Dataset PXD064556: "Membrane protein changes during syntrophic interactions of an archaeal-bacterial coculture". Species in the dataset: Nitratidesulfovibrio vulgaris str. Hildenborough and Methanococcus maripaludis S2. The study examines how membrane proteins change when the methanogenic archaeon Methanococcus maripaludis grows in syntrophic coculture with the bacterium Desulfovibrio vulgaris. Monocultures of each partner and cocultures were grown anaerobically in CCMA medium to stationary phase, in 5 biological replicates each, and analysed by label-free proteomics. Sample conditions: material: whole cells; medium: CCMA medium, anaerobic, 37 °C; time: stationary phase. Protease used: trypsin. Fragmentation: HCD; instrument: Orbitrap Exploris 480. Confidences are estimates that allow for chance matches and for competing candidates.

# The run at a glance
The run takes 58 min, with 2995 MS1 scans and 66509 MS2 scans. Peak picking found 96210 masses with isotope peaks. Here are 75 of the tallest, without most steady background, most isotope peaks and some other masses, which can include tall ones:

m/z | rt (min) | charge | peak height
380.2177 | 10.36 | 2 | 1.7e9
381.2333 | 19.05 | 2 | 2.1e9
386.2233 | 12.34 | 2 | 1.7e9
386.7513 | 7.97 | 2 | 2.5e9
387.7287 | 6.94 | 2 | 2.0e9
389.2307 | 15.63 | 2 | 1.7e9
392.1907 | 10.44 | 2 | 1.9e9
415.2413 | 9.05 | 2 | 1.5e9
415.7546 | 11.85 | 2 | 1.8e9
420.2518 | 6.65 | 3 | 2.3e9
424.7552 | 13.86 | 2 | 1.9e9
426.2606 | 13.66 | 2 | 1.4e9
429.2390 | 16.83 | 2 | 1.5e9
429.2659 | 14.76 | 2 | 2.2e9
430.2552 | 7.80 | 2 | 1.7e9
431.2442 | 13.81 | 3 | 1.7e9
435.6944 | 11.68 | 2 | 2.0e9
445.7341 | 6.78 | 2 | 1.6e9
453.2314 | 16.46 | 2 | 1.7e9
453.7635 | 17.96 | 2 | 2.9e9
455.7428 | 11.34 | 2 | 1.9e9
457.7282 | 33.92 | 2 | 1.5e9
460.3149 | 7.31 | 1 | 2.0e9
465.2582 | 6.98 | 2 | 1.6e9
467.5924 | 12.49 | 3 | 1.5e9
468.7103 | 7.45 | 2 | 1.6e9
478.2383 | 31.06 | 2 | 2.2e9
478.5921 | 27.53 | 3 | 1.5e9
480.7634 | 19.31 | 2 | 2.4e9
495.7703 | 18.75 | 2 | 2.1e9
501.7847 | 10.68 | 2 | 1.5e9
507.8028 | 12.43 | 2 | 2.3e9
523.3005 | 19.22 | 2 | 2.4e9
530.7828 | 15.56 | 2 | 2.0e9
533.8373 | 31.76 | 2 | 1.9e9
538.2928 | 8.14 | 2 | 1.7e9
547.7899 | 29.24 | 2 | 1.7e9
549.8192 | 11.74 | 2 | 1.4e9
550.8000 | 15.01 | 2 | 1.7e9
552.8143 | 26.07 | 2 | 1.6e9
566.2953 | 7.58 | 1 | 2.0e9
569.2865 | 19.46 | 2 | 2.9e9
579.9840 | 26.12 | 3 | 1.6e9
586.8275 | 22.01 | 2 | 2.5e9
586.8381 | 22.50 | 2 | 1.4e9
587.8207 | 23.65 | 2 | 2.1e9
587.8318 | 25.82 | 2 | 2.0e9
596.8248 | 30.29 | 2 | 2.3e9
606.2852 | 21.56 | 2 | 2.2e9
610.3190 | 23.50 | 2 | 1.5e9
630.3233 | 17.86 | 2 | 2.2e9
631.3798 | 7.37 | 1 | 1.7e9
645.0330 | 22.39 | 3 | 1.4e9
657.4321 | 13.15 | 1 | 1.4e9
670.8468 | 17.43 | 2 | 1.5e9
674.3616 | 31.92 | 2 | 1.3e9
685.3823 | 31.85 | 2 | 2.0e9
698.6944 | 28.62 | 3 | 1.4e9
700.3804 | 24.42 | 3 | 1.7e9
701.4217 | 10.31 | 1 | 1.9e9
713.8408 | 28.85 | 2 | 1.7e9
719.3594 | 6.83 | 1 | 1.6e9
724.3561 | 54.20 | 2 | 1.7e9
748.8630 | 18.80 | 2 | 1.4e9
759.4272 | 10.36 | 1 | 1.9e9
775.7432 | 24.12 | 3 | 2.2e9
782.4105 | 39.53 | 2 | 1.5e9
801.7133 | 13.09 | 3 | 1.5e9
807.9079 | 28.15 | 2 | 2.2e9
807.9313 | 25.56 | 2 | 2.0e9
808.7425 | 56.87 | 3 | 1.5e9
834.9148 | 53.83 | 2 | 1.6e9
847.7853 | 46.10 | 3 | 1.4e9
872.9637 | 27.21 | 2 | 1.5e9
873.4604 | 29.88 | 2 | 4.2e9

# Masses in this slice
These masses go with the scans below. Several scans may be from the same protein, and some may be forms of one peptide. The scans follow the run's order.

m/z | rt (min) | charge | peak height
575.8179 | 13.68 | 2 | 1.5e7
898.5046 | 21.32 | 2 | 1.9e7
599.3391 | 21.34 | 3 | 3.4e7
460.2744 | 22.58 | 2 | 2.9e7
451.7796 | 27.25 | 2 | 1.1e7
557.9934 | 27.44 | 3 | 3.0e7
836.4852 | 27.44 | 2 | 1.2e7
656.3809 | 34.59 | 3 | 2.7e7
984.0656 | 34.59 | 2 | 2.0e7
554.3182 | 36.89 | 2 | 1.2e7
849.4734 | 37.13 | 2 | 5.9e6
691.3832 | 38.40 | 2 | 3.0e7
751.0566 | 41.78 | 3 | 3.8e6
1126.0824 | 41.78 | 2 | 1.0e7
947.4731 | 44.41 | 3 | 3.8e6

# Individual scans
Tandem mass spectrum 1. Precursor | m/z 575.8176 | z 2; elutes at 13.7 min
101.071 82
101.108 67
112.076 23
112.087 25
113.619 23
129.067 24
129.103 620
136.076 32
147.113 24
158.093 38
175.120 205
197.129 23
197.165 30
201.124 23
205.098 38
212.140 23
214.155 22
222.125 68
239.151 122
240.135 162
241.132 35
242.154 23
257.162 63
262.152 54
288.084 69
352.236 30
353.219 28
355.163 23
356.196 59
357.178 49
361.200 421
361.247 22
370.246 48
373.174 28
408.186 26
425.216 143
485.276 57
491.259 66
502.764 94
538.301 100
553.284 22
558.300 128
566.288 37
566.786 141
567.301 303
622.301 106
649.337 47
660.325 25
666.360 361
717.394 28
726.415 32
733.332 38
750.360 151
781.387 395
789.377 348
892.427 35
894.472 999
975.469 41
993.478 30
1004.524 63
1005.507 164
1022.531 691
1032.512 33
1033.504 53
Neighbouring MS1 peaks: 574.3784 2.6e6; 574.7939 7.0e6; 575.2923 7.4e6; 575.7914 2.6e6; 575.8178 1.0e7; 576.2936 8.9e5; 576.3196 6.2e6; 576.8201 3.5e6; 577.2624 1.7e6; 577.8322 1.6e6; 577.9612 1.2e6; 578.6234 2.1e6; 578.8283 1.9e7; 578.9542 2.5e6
Labelled peaks:
101.071 → imm. Q
101.108 → a1
112.087 → imm. R-17
136.076 → imm. Y
158.093 → y1-17
175.120 → y1
239.151 → b2-18
240.135 → b2-17
257.162 → b2
262.152 → y2
352.236 → b3-18
353.219 → b3-17
357.178 → int(QLD)
370.246 → b3
408.186 → y3-17
425.216 → y3
485.276 → b4
502.764 → y8-18(2+)
538.301 → y4
567.301 → parent-17(2+)
649.337 → y5-17
666.360 → y5
726.415 → b6
781.387 → y6
894.472 → y7
1004.524 → y8-18
1005.507 → y8-17
1022.531 → y8
Call: KQLDQIYSR
Probability correct: 99%
From: Ribonuclease G (DVU_3055, Q726Q1, Nitratidesulfovibrio vulgaris)

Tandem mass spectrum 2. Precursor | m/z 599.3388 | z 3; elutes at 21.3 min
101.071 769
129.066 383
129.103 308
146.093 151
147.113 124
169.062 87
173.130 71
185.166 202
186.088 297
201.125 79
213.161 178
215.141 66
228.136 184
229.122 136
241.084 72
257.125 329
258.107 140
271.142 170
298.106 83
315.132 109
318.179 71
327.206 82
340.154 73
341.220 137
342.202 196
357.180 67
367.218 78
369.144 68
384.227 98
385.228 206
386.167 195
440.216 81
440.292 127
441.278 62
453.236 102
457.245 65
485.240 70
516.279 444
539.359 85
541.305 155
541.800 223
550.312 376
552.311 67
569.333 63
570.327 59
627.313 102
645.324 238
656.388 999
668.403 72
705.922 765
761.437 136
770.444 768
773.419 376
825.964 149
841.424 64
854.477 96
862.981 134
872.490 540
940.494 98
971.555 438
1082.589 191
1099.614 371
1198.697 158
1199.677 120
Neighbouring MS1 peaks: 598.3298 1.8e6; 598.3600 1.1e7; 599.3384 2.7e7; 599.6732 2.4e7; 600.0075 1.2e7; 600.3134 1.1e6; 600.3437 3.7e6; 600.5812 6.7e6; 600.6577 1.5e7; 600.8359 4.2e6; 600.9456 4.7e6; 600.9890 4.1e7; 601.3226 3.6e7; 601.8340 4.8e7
Labelled peaks:
101.071 → a2
129.066 → b2
129.103 → y1-18
147.113 → y1
185.166 → int(VL-28)
186.088 → int(GQ)
213.161 → int(VL)
228.136 → int(VQ)
257.125 → b3
258.107 → int(QE)
315.132 → int(GQE)
318.179 → y3
327.206 → int(VQV)
341.220 → int(LVQ)
342.202 → int(EVL)
357.180 → int(QEV)
369.144 → b4-17
386.167 → b4
440.292 → int(VLVQ)
457.245 → a5
485.240 → b5
516.279 → y5
541.305 → y10-18(2+)
541.800 → y10-17(2+)
550.312 → y10(2+)
627.313 → y6-18
645.324 → y6
656.388 → y12(2+)
705.922 → y13(2+)
761.437 → y14-18(2+)
770.444 → y14(2+)
773.419 → y7
825.964 → y15-17(2+)
854.477 → y8-18
862.981 → y16(2+)
872.490 → y8
971.555 → y9
1082.589 → y10-17
1099.614 → y10
Call: AGQEVLVQVVKEPTGNK
Probability correct: 99%
From: Ribonuclease G (DVU_3055, Q726Q1, Nitratidesulfovibrio vulgaris)

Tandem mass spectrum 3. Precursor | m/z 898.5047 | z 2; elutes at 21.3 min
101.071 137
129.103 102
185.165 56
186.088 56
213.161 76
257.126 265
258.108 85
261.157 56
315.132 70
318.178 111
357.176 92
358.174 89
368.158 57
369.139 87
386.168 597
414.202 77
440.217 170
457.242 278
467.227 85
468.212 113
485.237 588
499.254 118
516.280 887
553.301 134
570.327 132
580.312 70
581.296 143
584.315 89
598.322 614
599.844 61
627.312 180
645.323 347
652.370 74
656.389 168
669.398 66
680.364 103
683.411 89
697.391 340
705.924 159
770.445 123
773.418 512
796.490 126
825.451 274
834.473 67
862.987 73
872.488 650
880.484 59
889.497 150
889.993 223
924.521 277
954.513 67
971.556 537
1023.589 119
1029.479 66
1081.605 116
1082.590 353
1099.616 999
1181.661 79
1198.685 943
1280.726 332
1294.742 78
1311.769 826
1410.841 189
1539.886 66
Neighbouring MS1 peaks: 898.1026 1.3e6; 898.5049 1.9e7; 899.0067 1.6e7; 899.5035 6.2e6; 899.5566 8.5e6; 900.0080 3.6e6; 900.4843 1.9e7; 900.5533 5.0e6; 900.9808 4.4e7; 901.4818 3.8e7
The same neutral mass as scan 2, in a different charge state and at about the same time. Recurring here: scan 2's y7, y8, y9, y10, y12(2+), y13(2+), y14(2+) and y16(2+).
Labelled peaks:
101.071 → a2
129.103 → y1-18
185.165 → int(VL-28)
186.088 → int(GQ)
213.161 → int(VL)
257.126 → b3
258.108 → int(QE)
261.157 → y2
315.132 → int(GQE)
318.178 → y3
357.176 → int(QEV)
358.174 → a4
368.158 → b4-18
369.139 → b4-17
386.168 → b4
414.202 → int(GQEV)
457.242 → a5
467.227 → b5-18
468.212 → b5-17
485.237 → b5
499.254 → y5-17
516.280 → y5
570.327 → a6
580.312 → b6-18
581.296 → b6-17
598.322 → b6
599.844 → y11(2+)
627.312 → y6-18
645.323 → y6
656.389 → y12(2+)
669.398 → a7
680.364 → b7-17
697.391 → b7
705.924 → y13(2+)
770.445 → y14(2+)
773.418 → y7
825.451 → b8
834.473 → y15(2+)
862.987 → y16(2+)
872.488 → y8
889.497 → parent-18(2+)
889.993 → parent-17(2+)
924.521 → b9
971.556 → y9
1023.589 → b10
1081.605 → y10-18
1082.590 → y10-17
1099.616 → y10
1181.661 → y11-17
1198.685 → y11
1280.726 → b12
1294.742 → y12-17
1311.769 → y12
1410.841 → y13
1539.886 → y14
Call: AGQEVLVQVVKEPTGNK
Probability correct: 99%
From: Ribonuclease G (DVU_3055, Q726Q1, Nitratidesulfovibrio vulgaris)

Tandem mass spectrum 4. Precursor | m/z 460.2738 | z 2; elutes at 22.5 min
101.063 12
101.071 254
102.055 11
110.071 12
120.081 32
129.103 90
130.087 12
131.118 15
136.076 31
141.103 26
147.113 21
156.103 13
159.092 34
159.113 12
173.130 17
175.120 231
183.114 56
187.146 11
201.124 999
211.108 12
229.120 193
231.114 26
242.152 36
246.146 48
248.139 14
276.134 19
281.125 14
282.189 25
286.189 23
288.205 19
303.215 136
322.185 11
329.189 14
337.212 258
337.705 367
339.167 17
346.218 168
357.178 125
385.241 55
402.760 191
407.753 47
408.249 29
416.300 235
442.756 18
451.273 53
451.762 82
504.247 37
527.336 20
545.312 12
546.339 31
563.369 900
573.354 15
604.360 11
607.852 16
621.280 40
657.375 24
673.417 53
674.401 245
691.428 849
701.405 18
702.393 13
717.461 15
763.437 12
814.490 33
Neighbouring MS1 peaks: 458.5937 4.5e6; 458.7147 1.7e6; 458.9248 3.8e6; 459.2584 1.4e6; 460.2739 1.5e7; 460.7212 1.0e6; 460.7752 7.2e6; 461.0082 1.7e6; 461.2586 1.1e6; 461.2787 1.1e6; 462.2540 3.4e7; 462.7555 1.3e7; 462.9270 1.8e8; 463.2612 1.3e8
Labelled peaks:
101.071 → imm. Q
120.081 → imm. F
175.120 → y1
201.124 → a2
211.108 → b2-18
229.120 → b2
242.152 → int(LQ)
248.139 → int(QF-28)
276.134 → int(QF)
282.189 → y4(2+)
286.189 → y2-17
303.215 → y2
337.705 → y5-17(2+)
339.167 → b3-18
346.218 → y5(2+)
357.178 → b3
402.760 → y6(2+)
416.300 → y3
451.273 → parent-18(2+)
451.762 → parent-17(2+)
504.247 → b4
546.339 → y4-17
563.369 → y4
674.401 → y5-17
691.428 → y5
Call: DLQFLKR
Probability correct: 99%
From: Ribonuclease G (DVU_3055, Q726Q1, Nitratidesulfovibrio vulgaris)

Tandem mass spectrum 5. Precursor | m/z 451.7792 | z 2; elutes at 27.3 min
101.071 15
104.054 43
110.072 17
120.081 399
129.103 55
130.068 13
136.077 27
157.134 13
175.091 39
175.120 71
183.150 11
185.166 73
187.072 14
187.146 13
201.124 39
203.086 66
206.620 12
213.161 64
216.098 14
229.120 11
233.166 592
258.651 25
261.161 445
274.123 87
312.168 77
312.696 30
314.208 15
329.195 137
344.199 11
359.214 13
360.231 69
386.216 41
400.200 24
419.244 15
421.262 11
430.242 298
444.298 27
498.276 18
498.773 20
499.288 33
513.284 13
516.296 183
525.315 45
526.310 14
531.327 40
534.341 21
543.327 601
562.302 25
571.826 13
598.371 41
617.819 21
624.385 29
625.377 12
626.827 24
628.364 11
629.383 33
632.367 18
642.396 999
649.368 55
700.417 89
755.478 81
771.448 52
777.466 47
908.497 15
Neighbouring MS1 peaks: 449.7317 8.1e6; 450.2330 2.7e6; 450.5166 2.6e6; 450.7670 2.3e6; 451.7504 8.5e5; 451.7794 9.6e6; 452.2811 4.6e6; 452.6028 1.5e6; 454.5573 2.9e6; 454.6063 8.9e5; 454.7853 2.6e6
Labelled peaks:
120.081 → imm. F
175.120 → y1
185.166 → int(LV-28)
206.620 → y4-18(2+)
213.161 → int(LV)
233.166 → a2
261.161 → b2
312.168 → y3-17
312.696 → y6-18(2+)
314.208 → int(VLT)
329.195 → y3
360.231 → b3
430.242 → y4
525.315 → y5-18
543.327 → y5
624.385 → y6-18
642.396 → y6
755.478 → y7
Call: FLVLTPGR
Probability correct: 99%
From: Ribonuclease G (DVU_3055, Q726Q1, Nitratidesulfovibrio vulgaris)

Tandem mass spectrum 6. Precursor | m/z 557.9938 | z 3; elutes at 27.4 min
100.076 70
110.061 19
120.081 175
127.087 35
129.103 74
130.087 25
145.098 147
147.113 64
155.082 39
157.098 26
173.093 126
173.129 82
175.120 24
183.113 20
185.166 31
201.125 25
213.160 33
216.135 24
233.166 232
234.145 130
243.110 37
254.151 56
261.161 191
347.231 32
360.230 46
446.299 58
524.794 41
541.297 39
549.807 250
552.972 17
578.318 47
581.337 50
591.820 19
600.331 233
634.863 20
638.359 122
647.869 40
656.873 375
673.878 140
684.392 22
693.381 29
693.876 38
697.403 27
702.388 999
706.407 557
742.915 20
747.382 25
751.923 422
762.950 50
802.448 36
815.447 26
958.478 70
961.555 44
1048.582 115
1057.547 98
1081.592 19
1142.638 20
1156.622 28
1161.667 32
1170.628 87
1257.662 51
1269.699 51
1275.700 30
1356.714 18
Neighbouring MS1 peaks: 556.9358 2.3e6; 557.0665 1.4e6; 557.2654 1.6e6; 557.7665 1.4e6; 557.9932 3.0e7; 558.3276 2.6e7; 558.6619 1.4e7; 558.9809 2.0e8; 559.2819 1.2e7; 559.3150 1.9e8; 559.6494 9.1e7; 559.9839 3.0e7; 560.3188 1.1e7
Compared with scan 5, the neutral mass is about 769.42 Da heavier. Shared peaks include that scan's b2, b3 and y1.
Labelled peaks:
120.081 → imm. F
175.120 → y1
233.166 → a2
261.161 → b2
360.230 → b3
541.297 → y10-17(2+)
549.807 → y10(2+)
591.820 → y11-17(2+)
600.331 → y11(2+)
647.869 → b12-17(2+)
656.873 → y12(2+)
697.403 → b13-17(2+)
706.407 → y13(2+)
762.950 → y14(2+)
Call: FLVLTPGREQIGVSR
Probability correct: 90%
From: Ribonuclease G (DVU_3055, Q726Q1, Nitratidesulfovibrio vulgaris)

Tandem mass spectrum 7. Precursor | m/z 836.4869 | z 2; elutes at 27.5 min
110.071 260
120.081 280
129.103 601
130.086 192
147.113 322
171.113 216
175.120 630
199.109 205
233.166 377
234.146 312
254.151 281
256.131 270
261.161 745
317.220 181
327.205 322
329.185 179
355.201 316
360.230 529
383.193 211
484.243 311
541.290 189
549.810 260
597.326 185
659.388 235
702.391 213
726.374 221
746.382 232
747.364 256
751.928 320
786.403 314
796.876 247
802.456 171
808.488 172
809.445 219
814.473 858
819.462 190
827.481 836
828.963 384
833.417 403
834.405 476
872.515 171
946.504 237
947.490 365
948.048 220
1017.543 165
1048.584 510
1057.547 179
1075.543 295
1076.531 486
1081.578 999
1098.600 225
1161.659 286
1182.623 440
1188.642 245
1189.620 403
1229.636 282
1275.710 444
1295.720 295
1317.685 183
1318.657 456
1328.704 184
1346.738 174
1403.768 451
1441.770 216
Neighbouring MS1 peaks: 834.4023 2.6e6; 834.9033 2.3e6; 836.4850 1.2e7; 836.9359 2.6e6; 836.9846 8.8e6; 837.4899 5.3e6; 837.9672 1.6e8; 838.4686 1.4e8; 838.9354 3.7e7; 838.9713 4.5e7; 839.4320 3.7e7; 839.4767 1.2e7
The same neutral mass as scan 6, in a different charge state and at about the same time. Recurring here: that scan's b2, b3, y1 and y10(2+).
Labelled peaks:
120.081 → imm. F
175.120 → y1
233.166 → a2
261.161 → b2
360.230 → b3
541.290 → y10-17(2+)
549.810 → y10(2+)
659.388 → y6
827.481 → parent-18(2+)
1081.578 → y10-17
1098.600 → y10
1182.623 → y11-17
1295.720 → y12-17
Call: FLVLTPGREQIGVSR
Probability correct: 90%
From: Ribonuclease G (DVU_3055, Q726Q1, Nitratidesulfovibrio vulgaris)
Further peaks fit a co-eluting peptide: TPGVEIEISGGGSGNGIK/2 at m/z 836.44, with y1 147.113, b2 199.109, b3 256.131, y3 317.220, b4 355.201, b5 484.243, b6 597.326, b7 726.374, y9 746.382, y10 833.417, y11 946.504, y12 1075.543

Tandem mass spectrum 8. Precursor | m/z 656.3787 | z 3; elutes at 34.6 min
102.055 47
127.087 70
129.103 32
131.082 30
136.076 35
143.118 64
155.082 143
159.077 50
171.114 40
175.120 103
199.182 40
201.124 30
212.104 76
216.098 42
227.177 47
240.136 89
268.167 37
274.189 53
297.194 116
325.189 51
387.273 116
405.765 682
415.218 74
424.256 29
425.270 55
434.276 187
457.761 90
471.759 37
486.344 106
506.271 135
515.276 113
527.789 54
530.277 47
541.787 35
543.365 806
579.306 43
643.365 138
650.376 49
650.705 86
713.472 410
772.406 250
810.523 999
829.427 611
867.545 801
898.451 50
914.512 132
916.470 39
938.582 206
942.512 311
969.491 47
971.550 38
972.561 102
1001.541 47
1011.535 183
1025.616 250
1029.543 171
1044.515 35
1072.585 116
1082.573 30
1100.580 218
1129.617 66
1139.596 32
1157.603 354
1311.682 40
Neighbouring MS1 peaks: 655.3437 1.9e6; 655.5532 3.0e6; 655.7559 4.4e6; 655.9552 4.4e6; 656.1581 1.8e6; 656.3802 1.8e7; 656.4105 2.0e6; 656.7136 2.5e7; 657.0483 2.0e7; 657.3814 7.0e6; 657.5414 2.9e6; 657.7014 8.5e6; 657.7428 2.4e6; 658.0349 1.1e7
Labelled peaks:
102.055 → imm. E
127.087 → b2-17(2+)
131.082 → int(SA-28)
143.118 → int(GL-28)
155.082 → int(GP)
159.077 → int(SA)
171.114 → int(GL)
175.120 → y1
201.124 → int(LS)
212.104 → int(GPG)
216.098 → int(SAG)
268.167 → int(PGL)
274.189 → y2
325.189 → int(GPGL)
387.273 → y3
405.765 → y8(2+)
415.218 → b7(2+)
424.256 → int(PGLGV)
434.276 → y9(2+)
471.759 → b8(2+)
486.344 → y4
506.271 → b9-18(2+)
515.276 → b9(2+)
530.277 → b4
541.787 → b10-18(2+)
543.365 → y5
579.306 → b11(2+)
643.365 → b5
650.376 → parent-18(3+)
650.705 → parent-17(3+)
713.472 → y7
772.406 → b6
810.523 → y8
829.427 → b7
867.545 → y9
914.512 → a8
938.582 → y10
942.512 → b8
1011.535 → b9-18
1025.616 → y11
1029.543 → b9
1072.585 → a10
1082.573 → b10-18
1100.580 → b10
1139.596 → b11-18
1157.603 → b11
1311.682 → b13
Call: LREMLEGLSAGPGLGVIVR
Probability correct: 99%
From: Ribonuclease G (DVU_3055, Q726Q1, Nitratidesulfovibrio vulgaris)

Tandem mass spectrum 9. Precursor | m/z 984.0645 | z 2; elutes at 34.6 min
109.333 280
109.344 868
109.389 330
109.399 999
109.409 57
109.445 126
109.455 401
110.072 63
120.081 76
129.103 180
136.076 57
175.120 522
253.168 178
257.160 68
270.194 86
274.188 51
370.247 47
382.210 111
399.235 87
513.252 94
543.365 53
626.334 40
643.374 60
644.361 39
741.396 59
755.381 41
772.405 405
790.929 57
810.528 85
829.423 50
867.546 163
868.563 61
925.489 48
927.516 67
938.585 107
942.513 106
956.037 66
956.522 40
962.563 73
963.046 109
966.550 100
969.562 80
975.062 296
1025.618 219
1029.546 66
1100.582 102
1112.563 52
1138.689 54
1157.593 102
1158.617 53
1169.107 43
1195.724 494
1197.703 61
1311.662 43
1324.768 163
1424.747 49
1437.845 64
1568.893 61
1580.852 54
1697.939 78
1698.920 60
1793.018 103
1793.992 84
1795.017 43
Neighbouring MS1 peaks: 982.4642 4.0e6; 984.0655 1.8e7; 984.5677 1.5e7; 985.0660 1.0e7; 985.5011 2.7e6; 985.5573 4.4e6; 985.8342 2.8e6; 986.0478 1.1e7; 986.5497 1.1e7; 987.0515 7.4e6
The same neutral mass as scan 8, at another charge and at about the same time. Recurring here: scan 8's b13, y1, y2, y5, y8, y9, y10 and y11.
Labelled peaks:
175.120 → y1
253.168 → b2-17
257.160 → y2-17
270.194 → b2
274.188 → y2
370.247 → y3-17
382.210 → b3-17
399.235 → b3
513.252 → b4-17
543.365 → y5
626.334 → b5-17
741.396 → b15(2+)
755.381 → b6-17
772.405 → b6
790.929 → b16(2+)
810.528 → y8
829.423 → b7
867.546 → y9
925.489 → b8-17
927.516 → y18(2+)
938.585 → y10
942.513 → b8
975.062 → parent-18(2+)
1025.618 → y11
1029.546 → b9
1100.582 → b10
1138.689 → y12
1157.593 → b11
1195.724 → y13
1311.662 → b13
1324.768 → y14
1424.747 → b14
1437.845 → y15
1568.893 → y16
1580.852 → b16
1697.939 → y17
1793.018 → b18
Call: LREMLEGLSAGPGLGVIVR
Probability correct: 99%
From: Ribonuclease G (DVU_3055, Q726Q1, Nitratidesulfovibrio vulgaris)

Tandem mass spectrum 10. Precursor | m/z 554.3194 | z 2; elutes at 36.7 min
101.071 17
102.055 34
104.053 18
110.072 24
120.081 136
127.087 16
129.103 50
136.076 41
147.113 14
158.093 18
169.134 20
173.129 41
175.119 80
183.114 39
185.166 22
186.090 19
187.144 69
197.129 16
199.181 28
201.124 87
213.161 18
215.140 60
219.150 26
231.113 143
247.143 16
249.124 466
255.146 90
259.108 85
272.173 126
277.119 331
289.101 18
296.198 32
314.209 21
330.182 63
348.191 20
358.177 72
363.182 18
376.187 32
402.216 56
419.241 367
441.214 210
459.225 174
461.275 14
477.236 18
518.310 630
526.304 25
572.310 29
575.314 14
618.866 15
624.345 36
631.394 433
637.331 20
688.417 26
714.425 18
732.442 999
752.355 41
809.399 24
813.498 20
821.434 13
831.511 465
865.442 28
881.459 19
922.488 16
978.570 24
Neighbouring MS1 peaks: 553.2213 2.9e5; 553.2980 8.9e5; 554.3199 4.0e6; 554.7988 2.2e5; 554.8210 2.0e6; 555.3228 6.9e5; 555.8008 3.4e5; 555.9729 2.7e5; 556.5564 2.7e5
Labelled peaks:
102.055 → a1
120.081 → imm. F
158.093 → y1-17
173.129 → int(VT-28)
175.119 → y1
183.114 → int(VT-18)
185.166 → int(LV-28)
187.144 → int(TL-28)
197.129 → int(TL-18)
201.124 → int(VT)
213.161 → int(LV)
215.140 → int(TL)
219.150 → int(FV-28)
247.143 → int(FV)
249.124 → a2
255.146 → y2-17
259.108 → b2-18
272.173 → y2
277.119 → b2
296.198 → int(VTL-18)
314.209 → int(VTL)
348.191 → a3
358.177 → b3-18
376.187 → b3
402.216 → y3-17
419.241 → y3
459.225 → b4-18
461.275 → int(FVTL)
477.236 → b4
518.310 → y4
572.310 → b5-18
631.394 → y5
714.425 → y6-18
732.442 → y6
813.498 → y7-18
831.511 → y7
Call: EFVTLVFPR
Probability correct: 99%
From: Ribonuclease G (DVU_3055, Q726Q1, Nitratidesulfovibrio vulgaris)

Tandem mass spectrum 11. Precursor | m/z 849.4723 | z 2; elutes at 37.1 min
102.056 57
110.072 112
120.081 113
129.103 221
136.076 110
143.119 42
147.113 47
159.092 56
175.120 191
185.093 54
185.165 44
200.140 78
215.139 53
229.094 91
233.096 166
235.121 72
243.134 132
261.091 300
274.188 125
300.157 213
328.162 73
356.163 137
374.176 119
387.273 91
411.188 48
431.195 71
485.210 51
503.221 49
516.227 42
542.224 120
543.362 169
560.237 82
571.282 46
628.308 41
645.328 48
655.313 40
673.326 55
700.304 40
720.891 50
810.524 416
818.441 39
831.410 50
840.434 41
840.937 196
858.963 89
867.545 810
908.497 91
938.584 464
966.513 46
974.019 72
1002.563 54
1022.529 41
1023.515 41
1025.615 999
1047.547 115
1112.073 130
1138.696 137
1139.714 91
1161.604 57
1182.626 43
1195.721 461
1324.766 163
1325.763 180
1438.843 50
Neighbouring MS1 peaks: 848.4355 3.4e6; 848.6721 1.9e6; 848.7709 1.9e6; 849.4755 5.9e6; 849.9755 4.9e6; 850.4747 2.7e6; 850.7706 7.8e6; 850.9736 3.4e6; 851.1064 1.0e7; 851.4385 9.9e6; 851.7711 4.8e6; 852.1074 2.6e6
Compared with scan 8, the neutral mass is about 269.18 Da lighter. Recurring here: scan 8's y1, y2, y3, y5, y8, y9, y10 and y11. Shifted by that mass: scan 8's b4 to 261.091 (b2 here), b5 to 374.176 (b3 here), b6 to 503.221 (b4 here), b7 to 560.237 (b5 here), b8 to 673.326 (b6 here).
Labelled peaks:
102.056 → a1
175.120 → y1
215.139 → int(LE-28)
233.096 → a2
243.134 → int(LE)
261.091 → b2
274.188 → y2
300.157 → int(LEG)
356.163 → b3-18
374.176 → b3
387.273 → y3
431.195 → int(MLEG)
485.210 → b4-18
503.221 → b4
542.224 → b5-18
543.362 → y5
560.237 → b5
645.328 → a6
655.313 → b6-18
673.326 → b6
810.524 → y8
867.545 → y9
938.584 → y10
1025.615 → y11
1138.696 → y12
1195.721 → y13
1324.766 → y14
1325.763 → y14 isotope
Call: EMLEGLSAGPGLGVIVR
Probability correct: 99%
From: Ribonuclease G (DVU_3055, Q726Q1, Nitratidesulfovibrio vulgaris)

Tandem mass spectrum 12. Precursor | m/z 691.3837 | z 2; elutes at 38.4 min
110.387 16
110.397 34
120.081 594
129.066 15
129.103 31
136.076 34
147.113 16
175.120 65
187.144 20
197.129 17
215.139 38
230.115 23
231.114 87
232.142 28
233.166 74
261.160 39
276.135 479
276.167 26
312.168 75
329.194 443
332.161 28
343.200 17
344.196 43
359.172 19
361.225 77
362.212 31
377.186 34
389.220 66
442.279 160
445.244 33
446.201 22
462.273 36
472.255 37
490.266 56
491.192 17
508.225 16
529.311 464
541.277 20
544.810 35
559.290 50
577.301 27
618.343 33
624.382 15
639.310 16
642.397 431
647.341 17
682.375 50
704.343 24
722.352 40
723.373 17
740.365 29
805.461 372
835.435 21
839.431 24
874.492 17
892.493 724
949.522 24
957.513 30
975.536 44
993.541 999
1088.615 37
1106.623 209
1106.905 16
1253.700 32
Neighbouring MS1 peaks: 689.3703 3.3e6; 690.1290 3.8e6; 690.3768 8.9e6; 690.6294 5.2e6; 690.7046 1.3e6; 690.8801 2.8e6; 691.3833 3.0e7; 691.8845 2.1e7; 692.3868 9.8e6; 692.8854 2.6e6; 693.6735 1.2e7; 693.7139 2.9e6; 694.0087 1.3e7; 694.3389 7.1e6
Labelled peaks:
120.081 → imm. F
129.066 → b2
136.076 → imm. Y
175.120 → y1
187.144 → int(LT-28)
197.129 → int(LT-18)
215.139 → int(LT)
232.142 → y2
233.166 → int(FL-28)
261.160 → int(FL)
276.135 → b3
312.168 → y3-17
329.194 → y3
344.196 → int(FLT-18)
361.225 → a4
362.212 → int(FLT)
389.220 → b4
442.279 → y4
462.273 → a5
472.255 → b5-18
490.266 → b5
529.311 → y5
544.810 → y10-18(2+)
559.290 → b6-18
577.301 → b6
618.343 → y11-18(2+)
624.382 → y6-18
642.397 → y6
682.375 → parent-18(2+)
722.352 → b7-18
740.365 → b7
805.461 → y7
835.435 → b8-18
892.493 → y8
975.536 → y9-18
993.541 → y9
1088.615 → y10-18
1106.623 → y10
1253.700 → y11
Call: GAFLTSYLSLPGR
Probability correct: 99%
From: Ribonuclease G (DVU_3055, Q726Q1, Nitratidesulfovibrio vulgaris)

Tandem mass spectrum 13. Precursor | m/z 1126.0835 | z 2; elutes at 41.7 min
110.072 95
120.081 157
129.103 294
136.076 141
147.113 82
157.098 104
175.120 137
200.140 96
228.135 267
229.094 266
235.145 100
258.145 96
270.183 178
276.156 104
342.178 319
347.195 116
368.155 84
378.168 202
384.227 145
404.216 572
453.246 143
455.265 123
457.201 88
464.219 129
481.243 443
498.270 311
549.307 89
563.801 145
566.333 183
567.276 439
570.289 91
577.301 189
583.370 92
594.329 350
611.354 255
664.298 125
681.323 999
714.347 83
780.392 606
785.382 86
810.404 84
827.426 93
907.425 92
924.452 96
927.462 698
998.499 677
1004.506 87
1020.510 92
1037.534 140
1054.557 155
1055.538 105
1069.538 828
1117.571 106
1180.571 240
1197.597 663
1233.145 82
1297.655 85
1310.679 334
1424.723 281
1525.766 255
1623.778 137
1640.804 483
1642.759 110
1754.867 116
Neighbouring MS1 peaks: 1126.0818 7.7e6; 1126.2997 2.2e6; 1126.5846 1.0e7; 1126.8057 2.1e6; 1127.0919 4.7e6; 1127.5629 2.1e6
Labelled peaks:
120.081 → imm. F
129.103 → a2
136.076 → imm. Y
147.113 → y1
157.098 → b2
200.140 → int(IN-28)
228.135 → int(IN)
229.094 → int(NN)
258.145 → y2-18
270.183 → b3
276.156 → y2
342.178 → int(INN)
347.195 → y3
384.227 → b4
404.216 → y4
455.265 → int(INNI)
481.243 → b5-17
498.270 → b5
567.276 → y5
594.329 → b6-17
611.354 → b6
664.298 → y6-17
681.323 → y6
780.392 → y7
810.404 → b8-17
827.426 → b8
924.452 → b9-17
927.462 → y8
998.499 → y9
1037.534 → b10-17
1054.557 → b10
1069.538 → y10
1117.571 → parent-17(2+)
1180.571 → y11-17
1197.597 → y11
1310.679 → y12
1424.723 → y13
1525.766 → y14
1623.778 → y15-17
1640.804 → y15
Call: GVINNIDTNLQAAFVNYGAEK
Probability correct: 99%
From: Ribonuclease G (DVU_3055, Q726Q1, Nitratidesulfovibrio vulgaris)

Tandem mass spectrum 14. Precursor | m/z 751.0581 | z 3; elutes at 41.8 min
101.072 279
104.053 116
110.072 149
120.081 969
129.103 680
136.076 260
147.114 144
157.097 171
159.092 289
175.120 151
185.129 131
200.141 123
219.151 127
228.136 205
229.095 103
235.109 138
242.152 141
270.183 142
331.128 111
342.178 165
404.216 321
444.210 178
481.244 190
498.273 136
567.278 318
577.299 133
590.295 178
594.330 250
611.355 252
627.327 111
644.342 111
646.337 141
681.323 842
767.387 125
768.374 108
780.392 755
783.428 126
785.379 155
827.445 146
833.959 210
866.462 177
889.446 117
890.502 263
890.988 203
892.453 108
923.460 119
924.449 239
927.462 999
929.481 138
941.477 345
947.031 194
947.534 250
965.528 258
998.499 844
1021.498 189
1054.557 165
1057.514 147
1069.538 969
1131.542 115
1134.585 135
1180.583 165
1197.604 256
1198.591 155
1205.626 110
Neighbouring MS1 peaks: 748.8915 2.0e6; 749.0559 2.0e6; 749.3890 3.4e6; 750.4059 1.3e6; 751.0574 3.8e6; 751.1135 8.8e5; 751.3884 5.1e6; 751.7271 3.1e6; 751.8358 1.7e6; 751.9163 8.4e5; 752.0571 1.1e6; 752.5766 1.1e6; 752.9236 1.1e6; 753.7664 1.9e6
The same neutral mass as scan 13, at another charge and at about the same time. Shared peaks include scan 13's y4, y5, y6, y7, y8, y9, y10 and y11.
Labelled peaks:
101.072 → imm. Q
120.081 → imm. F
129.103 → a2
136.076 → imm. Y
147.114 → y1
157.097 → b2
200.141 → int(IN-28)
228.136 → int(IN)
229.095 → int(NN)
242.152 → int(LQ)
270.183 → b3
331.128 → int(DTN)
342.178 → int(INN)
404.216 → y4
444.210 → int(NIDT)
481.244 → b5-17
498.273 → b5
567.278 → y5
590.295 → y11-18(2+)
594.330 → b6-17
611.355 → b6
681.323 → y6
780.392 → y7
923.460 → b9-18
924.449 → b9-17
927.462 → y8
941.477 → b9
998.499 → y9
1054.557 → b10
1069.538 → y10
1197.604 → y11
Call: GVINNIDTNLQAAFVNYGAEK
Probability correct: 99%
From: Ribonuclease G (DVU_3055, Q726Q1, Nitratidesulfovibrio vulgaris)

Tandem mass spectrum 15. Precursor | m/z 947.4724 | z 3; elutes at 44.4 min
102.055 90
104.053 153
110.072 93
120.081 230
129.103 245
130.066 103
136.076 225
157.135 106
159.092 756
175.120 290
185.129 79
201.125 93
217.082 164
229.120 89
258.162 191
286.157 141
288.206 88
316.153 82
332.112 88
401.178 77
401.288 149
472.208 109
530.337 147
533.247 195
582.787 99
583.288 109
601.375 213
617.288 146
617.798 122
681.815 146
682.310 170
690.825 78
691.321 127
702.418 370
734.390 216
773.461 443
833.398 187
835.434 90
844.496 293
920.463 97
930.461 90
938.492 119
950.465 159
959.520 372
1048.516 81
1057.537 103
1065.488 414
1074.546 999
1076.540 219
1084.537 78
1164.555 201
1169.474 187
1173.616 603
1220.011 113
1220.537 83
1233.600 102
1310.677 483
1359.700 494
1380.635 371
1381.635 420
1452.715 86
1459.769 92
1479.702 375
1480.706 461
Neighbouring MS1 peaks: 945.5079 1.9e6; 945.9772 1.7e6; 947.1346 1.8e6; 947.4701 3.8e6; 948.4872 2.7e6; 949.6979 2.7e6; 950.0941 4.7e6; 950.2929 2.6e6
Labelled peaks:
102.055 → imm. E
136.076 → imm. Y
159.092 → imm. W
175.120 → y1
201.125 → int(EV-28)
217.082 → int(TD)
229.120 → int(EV)
258.162 → int(VW-28)
286.157 → int(VW)
288.206 → y2
316.153 → int(VSE)
332.112 → int(TDD)
401.288 → y3
530.337 → y4
533.247 → b9(2+)
582.787 → b10(2+)
583.288 → b10(2+) isotope
601.375 → y5
617.288 → b11-18(2+)
681.815 → b12-18(2+)
682.310 → b12-17(2+)
690.825 → b12(2+)
691.321 → b12(2+) isotope
702.418 → y6
734.390 → b6
773.461 → y7
833.398 → b14(2+)
835.434 → b7
844.496 → y8
950.465 → b8
959.520 → y9
1057.537 → y10-17
1065.488 → b9
1074.546 → y10
1164.555 → b10
1173.616 → y11
1359.700 → y12
1380.635 → b12
1381.635 → b12 isotope
1479.702 → b13
1480.706 → b13 isotope
Call: SVRDYLTDDVSEVWVDDAATAELIR at M+2
Probability correct: 99%
From: Ribonuclease G (DVU_3055, Q726Q1, Nitratidesulfovibrio vulgaris)

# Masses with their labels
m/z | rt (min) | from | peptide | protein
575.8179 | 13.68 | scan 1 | KQLDQIYSR | Ribonuclease G (Q726Q1)
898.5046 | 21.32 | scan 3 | AGQEVLVQVVKEPTGNK | Ribonuclease G (Q726Q1)
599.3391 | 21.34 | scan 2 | AGQEVLVQVVKEPTGNK | Ribonuclease G (Q726Q1)
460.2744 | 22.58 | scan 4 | DLQFLKR | Ribonuclease G (Q726Q1)
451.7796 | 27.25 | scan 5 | FLVLTPGR | Ribonuclease G (Q726Q1)
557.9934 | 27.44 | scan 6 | FLVLTPGREQIGVSR | Ribonuclease G (Q726Q1)
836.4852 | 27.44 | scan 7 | FLVLTPGREQIGVSR | Ribonuclease G (Q726Q1)
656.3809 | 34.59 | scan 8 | LREMLEGLSAGPGLGVIVR | Ribonuclease G (Q726Q1)
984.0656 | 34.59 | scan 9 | LREMLEGLSAGPGLGVIVR | Ribonuclease G (Q726Q1)
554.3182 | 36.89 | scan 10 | EFVTLVFPR | Ribonuclease G (Q726Q1)
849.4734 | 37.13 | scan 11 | EMLEGLSAGPGLGVIVR | Ribonuclease G (Q726Q1)
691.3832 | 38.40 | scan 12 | GAFLTSYLSLPGR | Ribonuclease G (Q726Q1)
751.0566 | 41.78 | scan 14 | GVINNIDTNLQAAFVNYGAEK | Ribonuclease G (Q726Q1)
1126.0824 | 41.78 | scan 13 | GVINNIDTNLQAAFVNYGAEK | Ribonuclease G (Q726Q1)
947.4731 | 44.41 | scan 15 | SVRDYLTDDVSEVWVDDAATAELIR at M+2 | Ribonuclease G (Q726Q1)

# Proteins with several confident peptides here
- Scans 1, 2, 3, 4, 5, 6, 7, 8, 9, 10, 11, 12, 13, 14 and 15: 11 peptides of Ribonuclease G (DVU_3055, Q726Q1, Nitratidesulfovibrio vulgaris). These scans cover residues 51-71, 106-150, 161-179, 193-199, 227-260 and 283-291 of its 489 residues.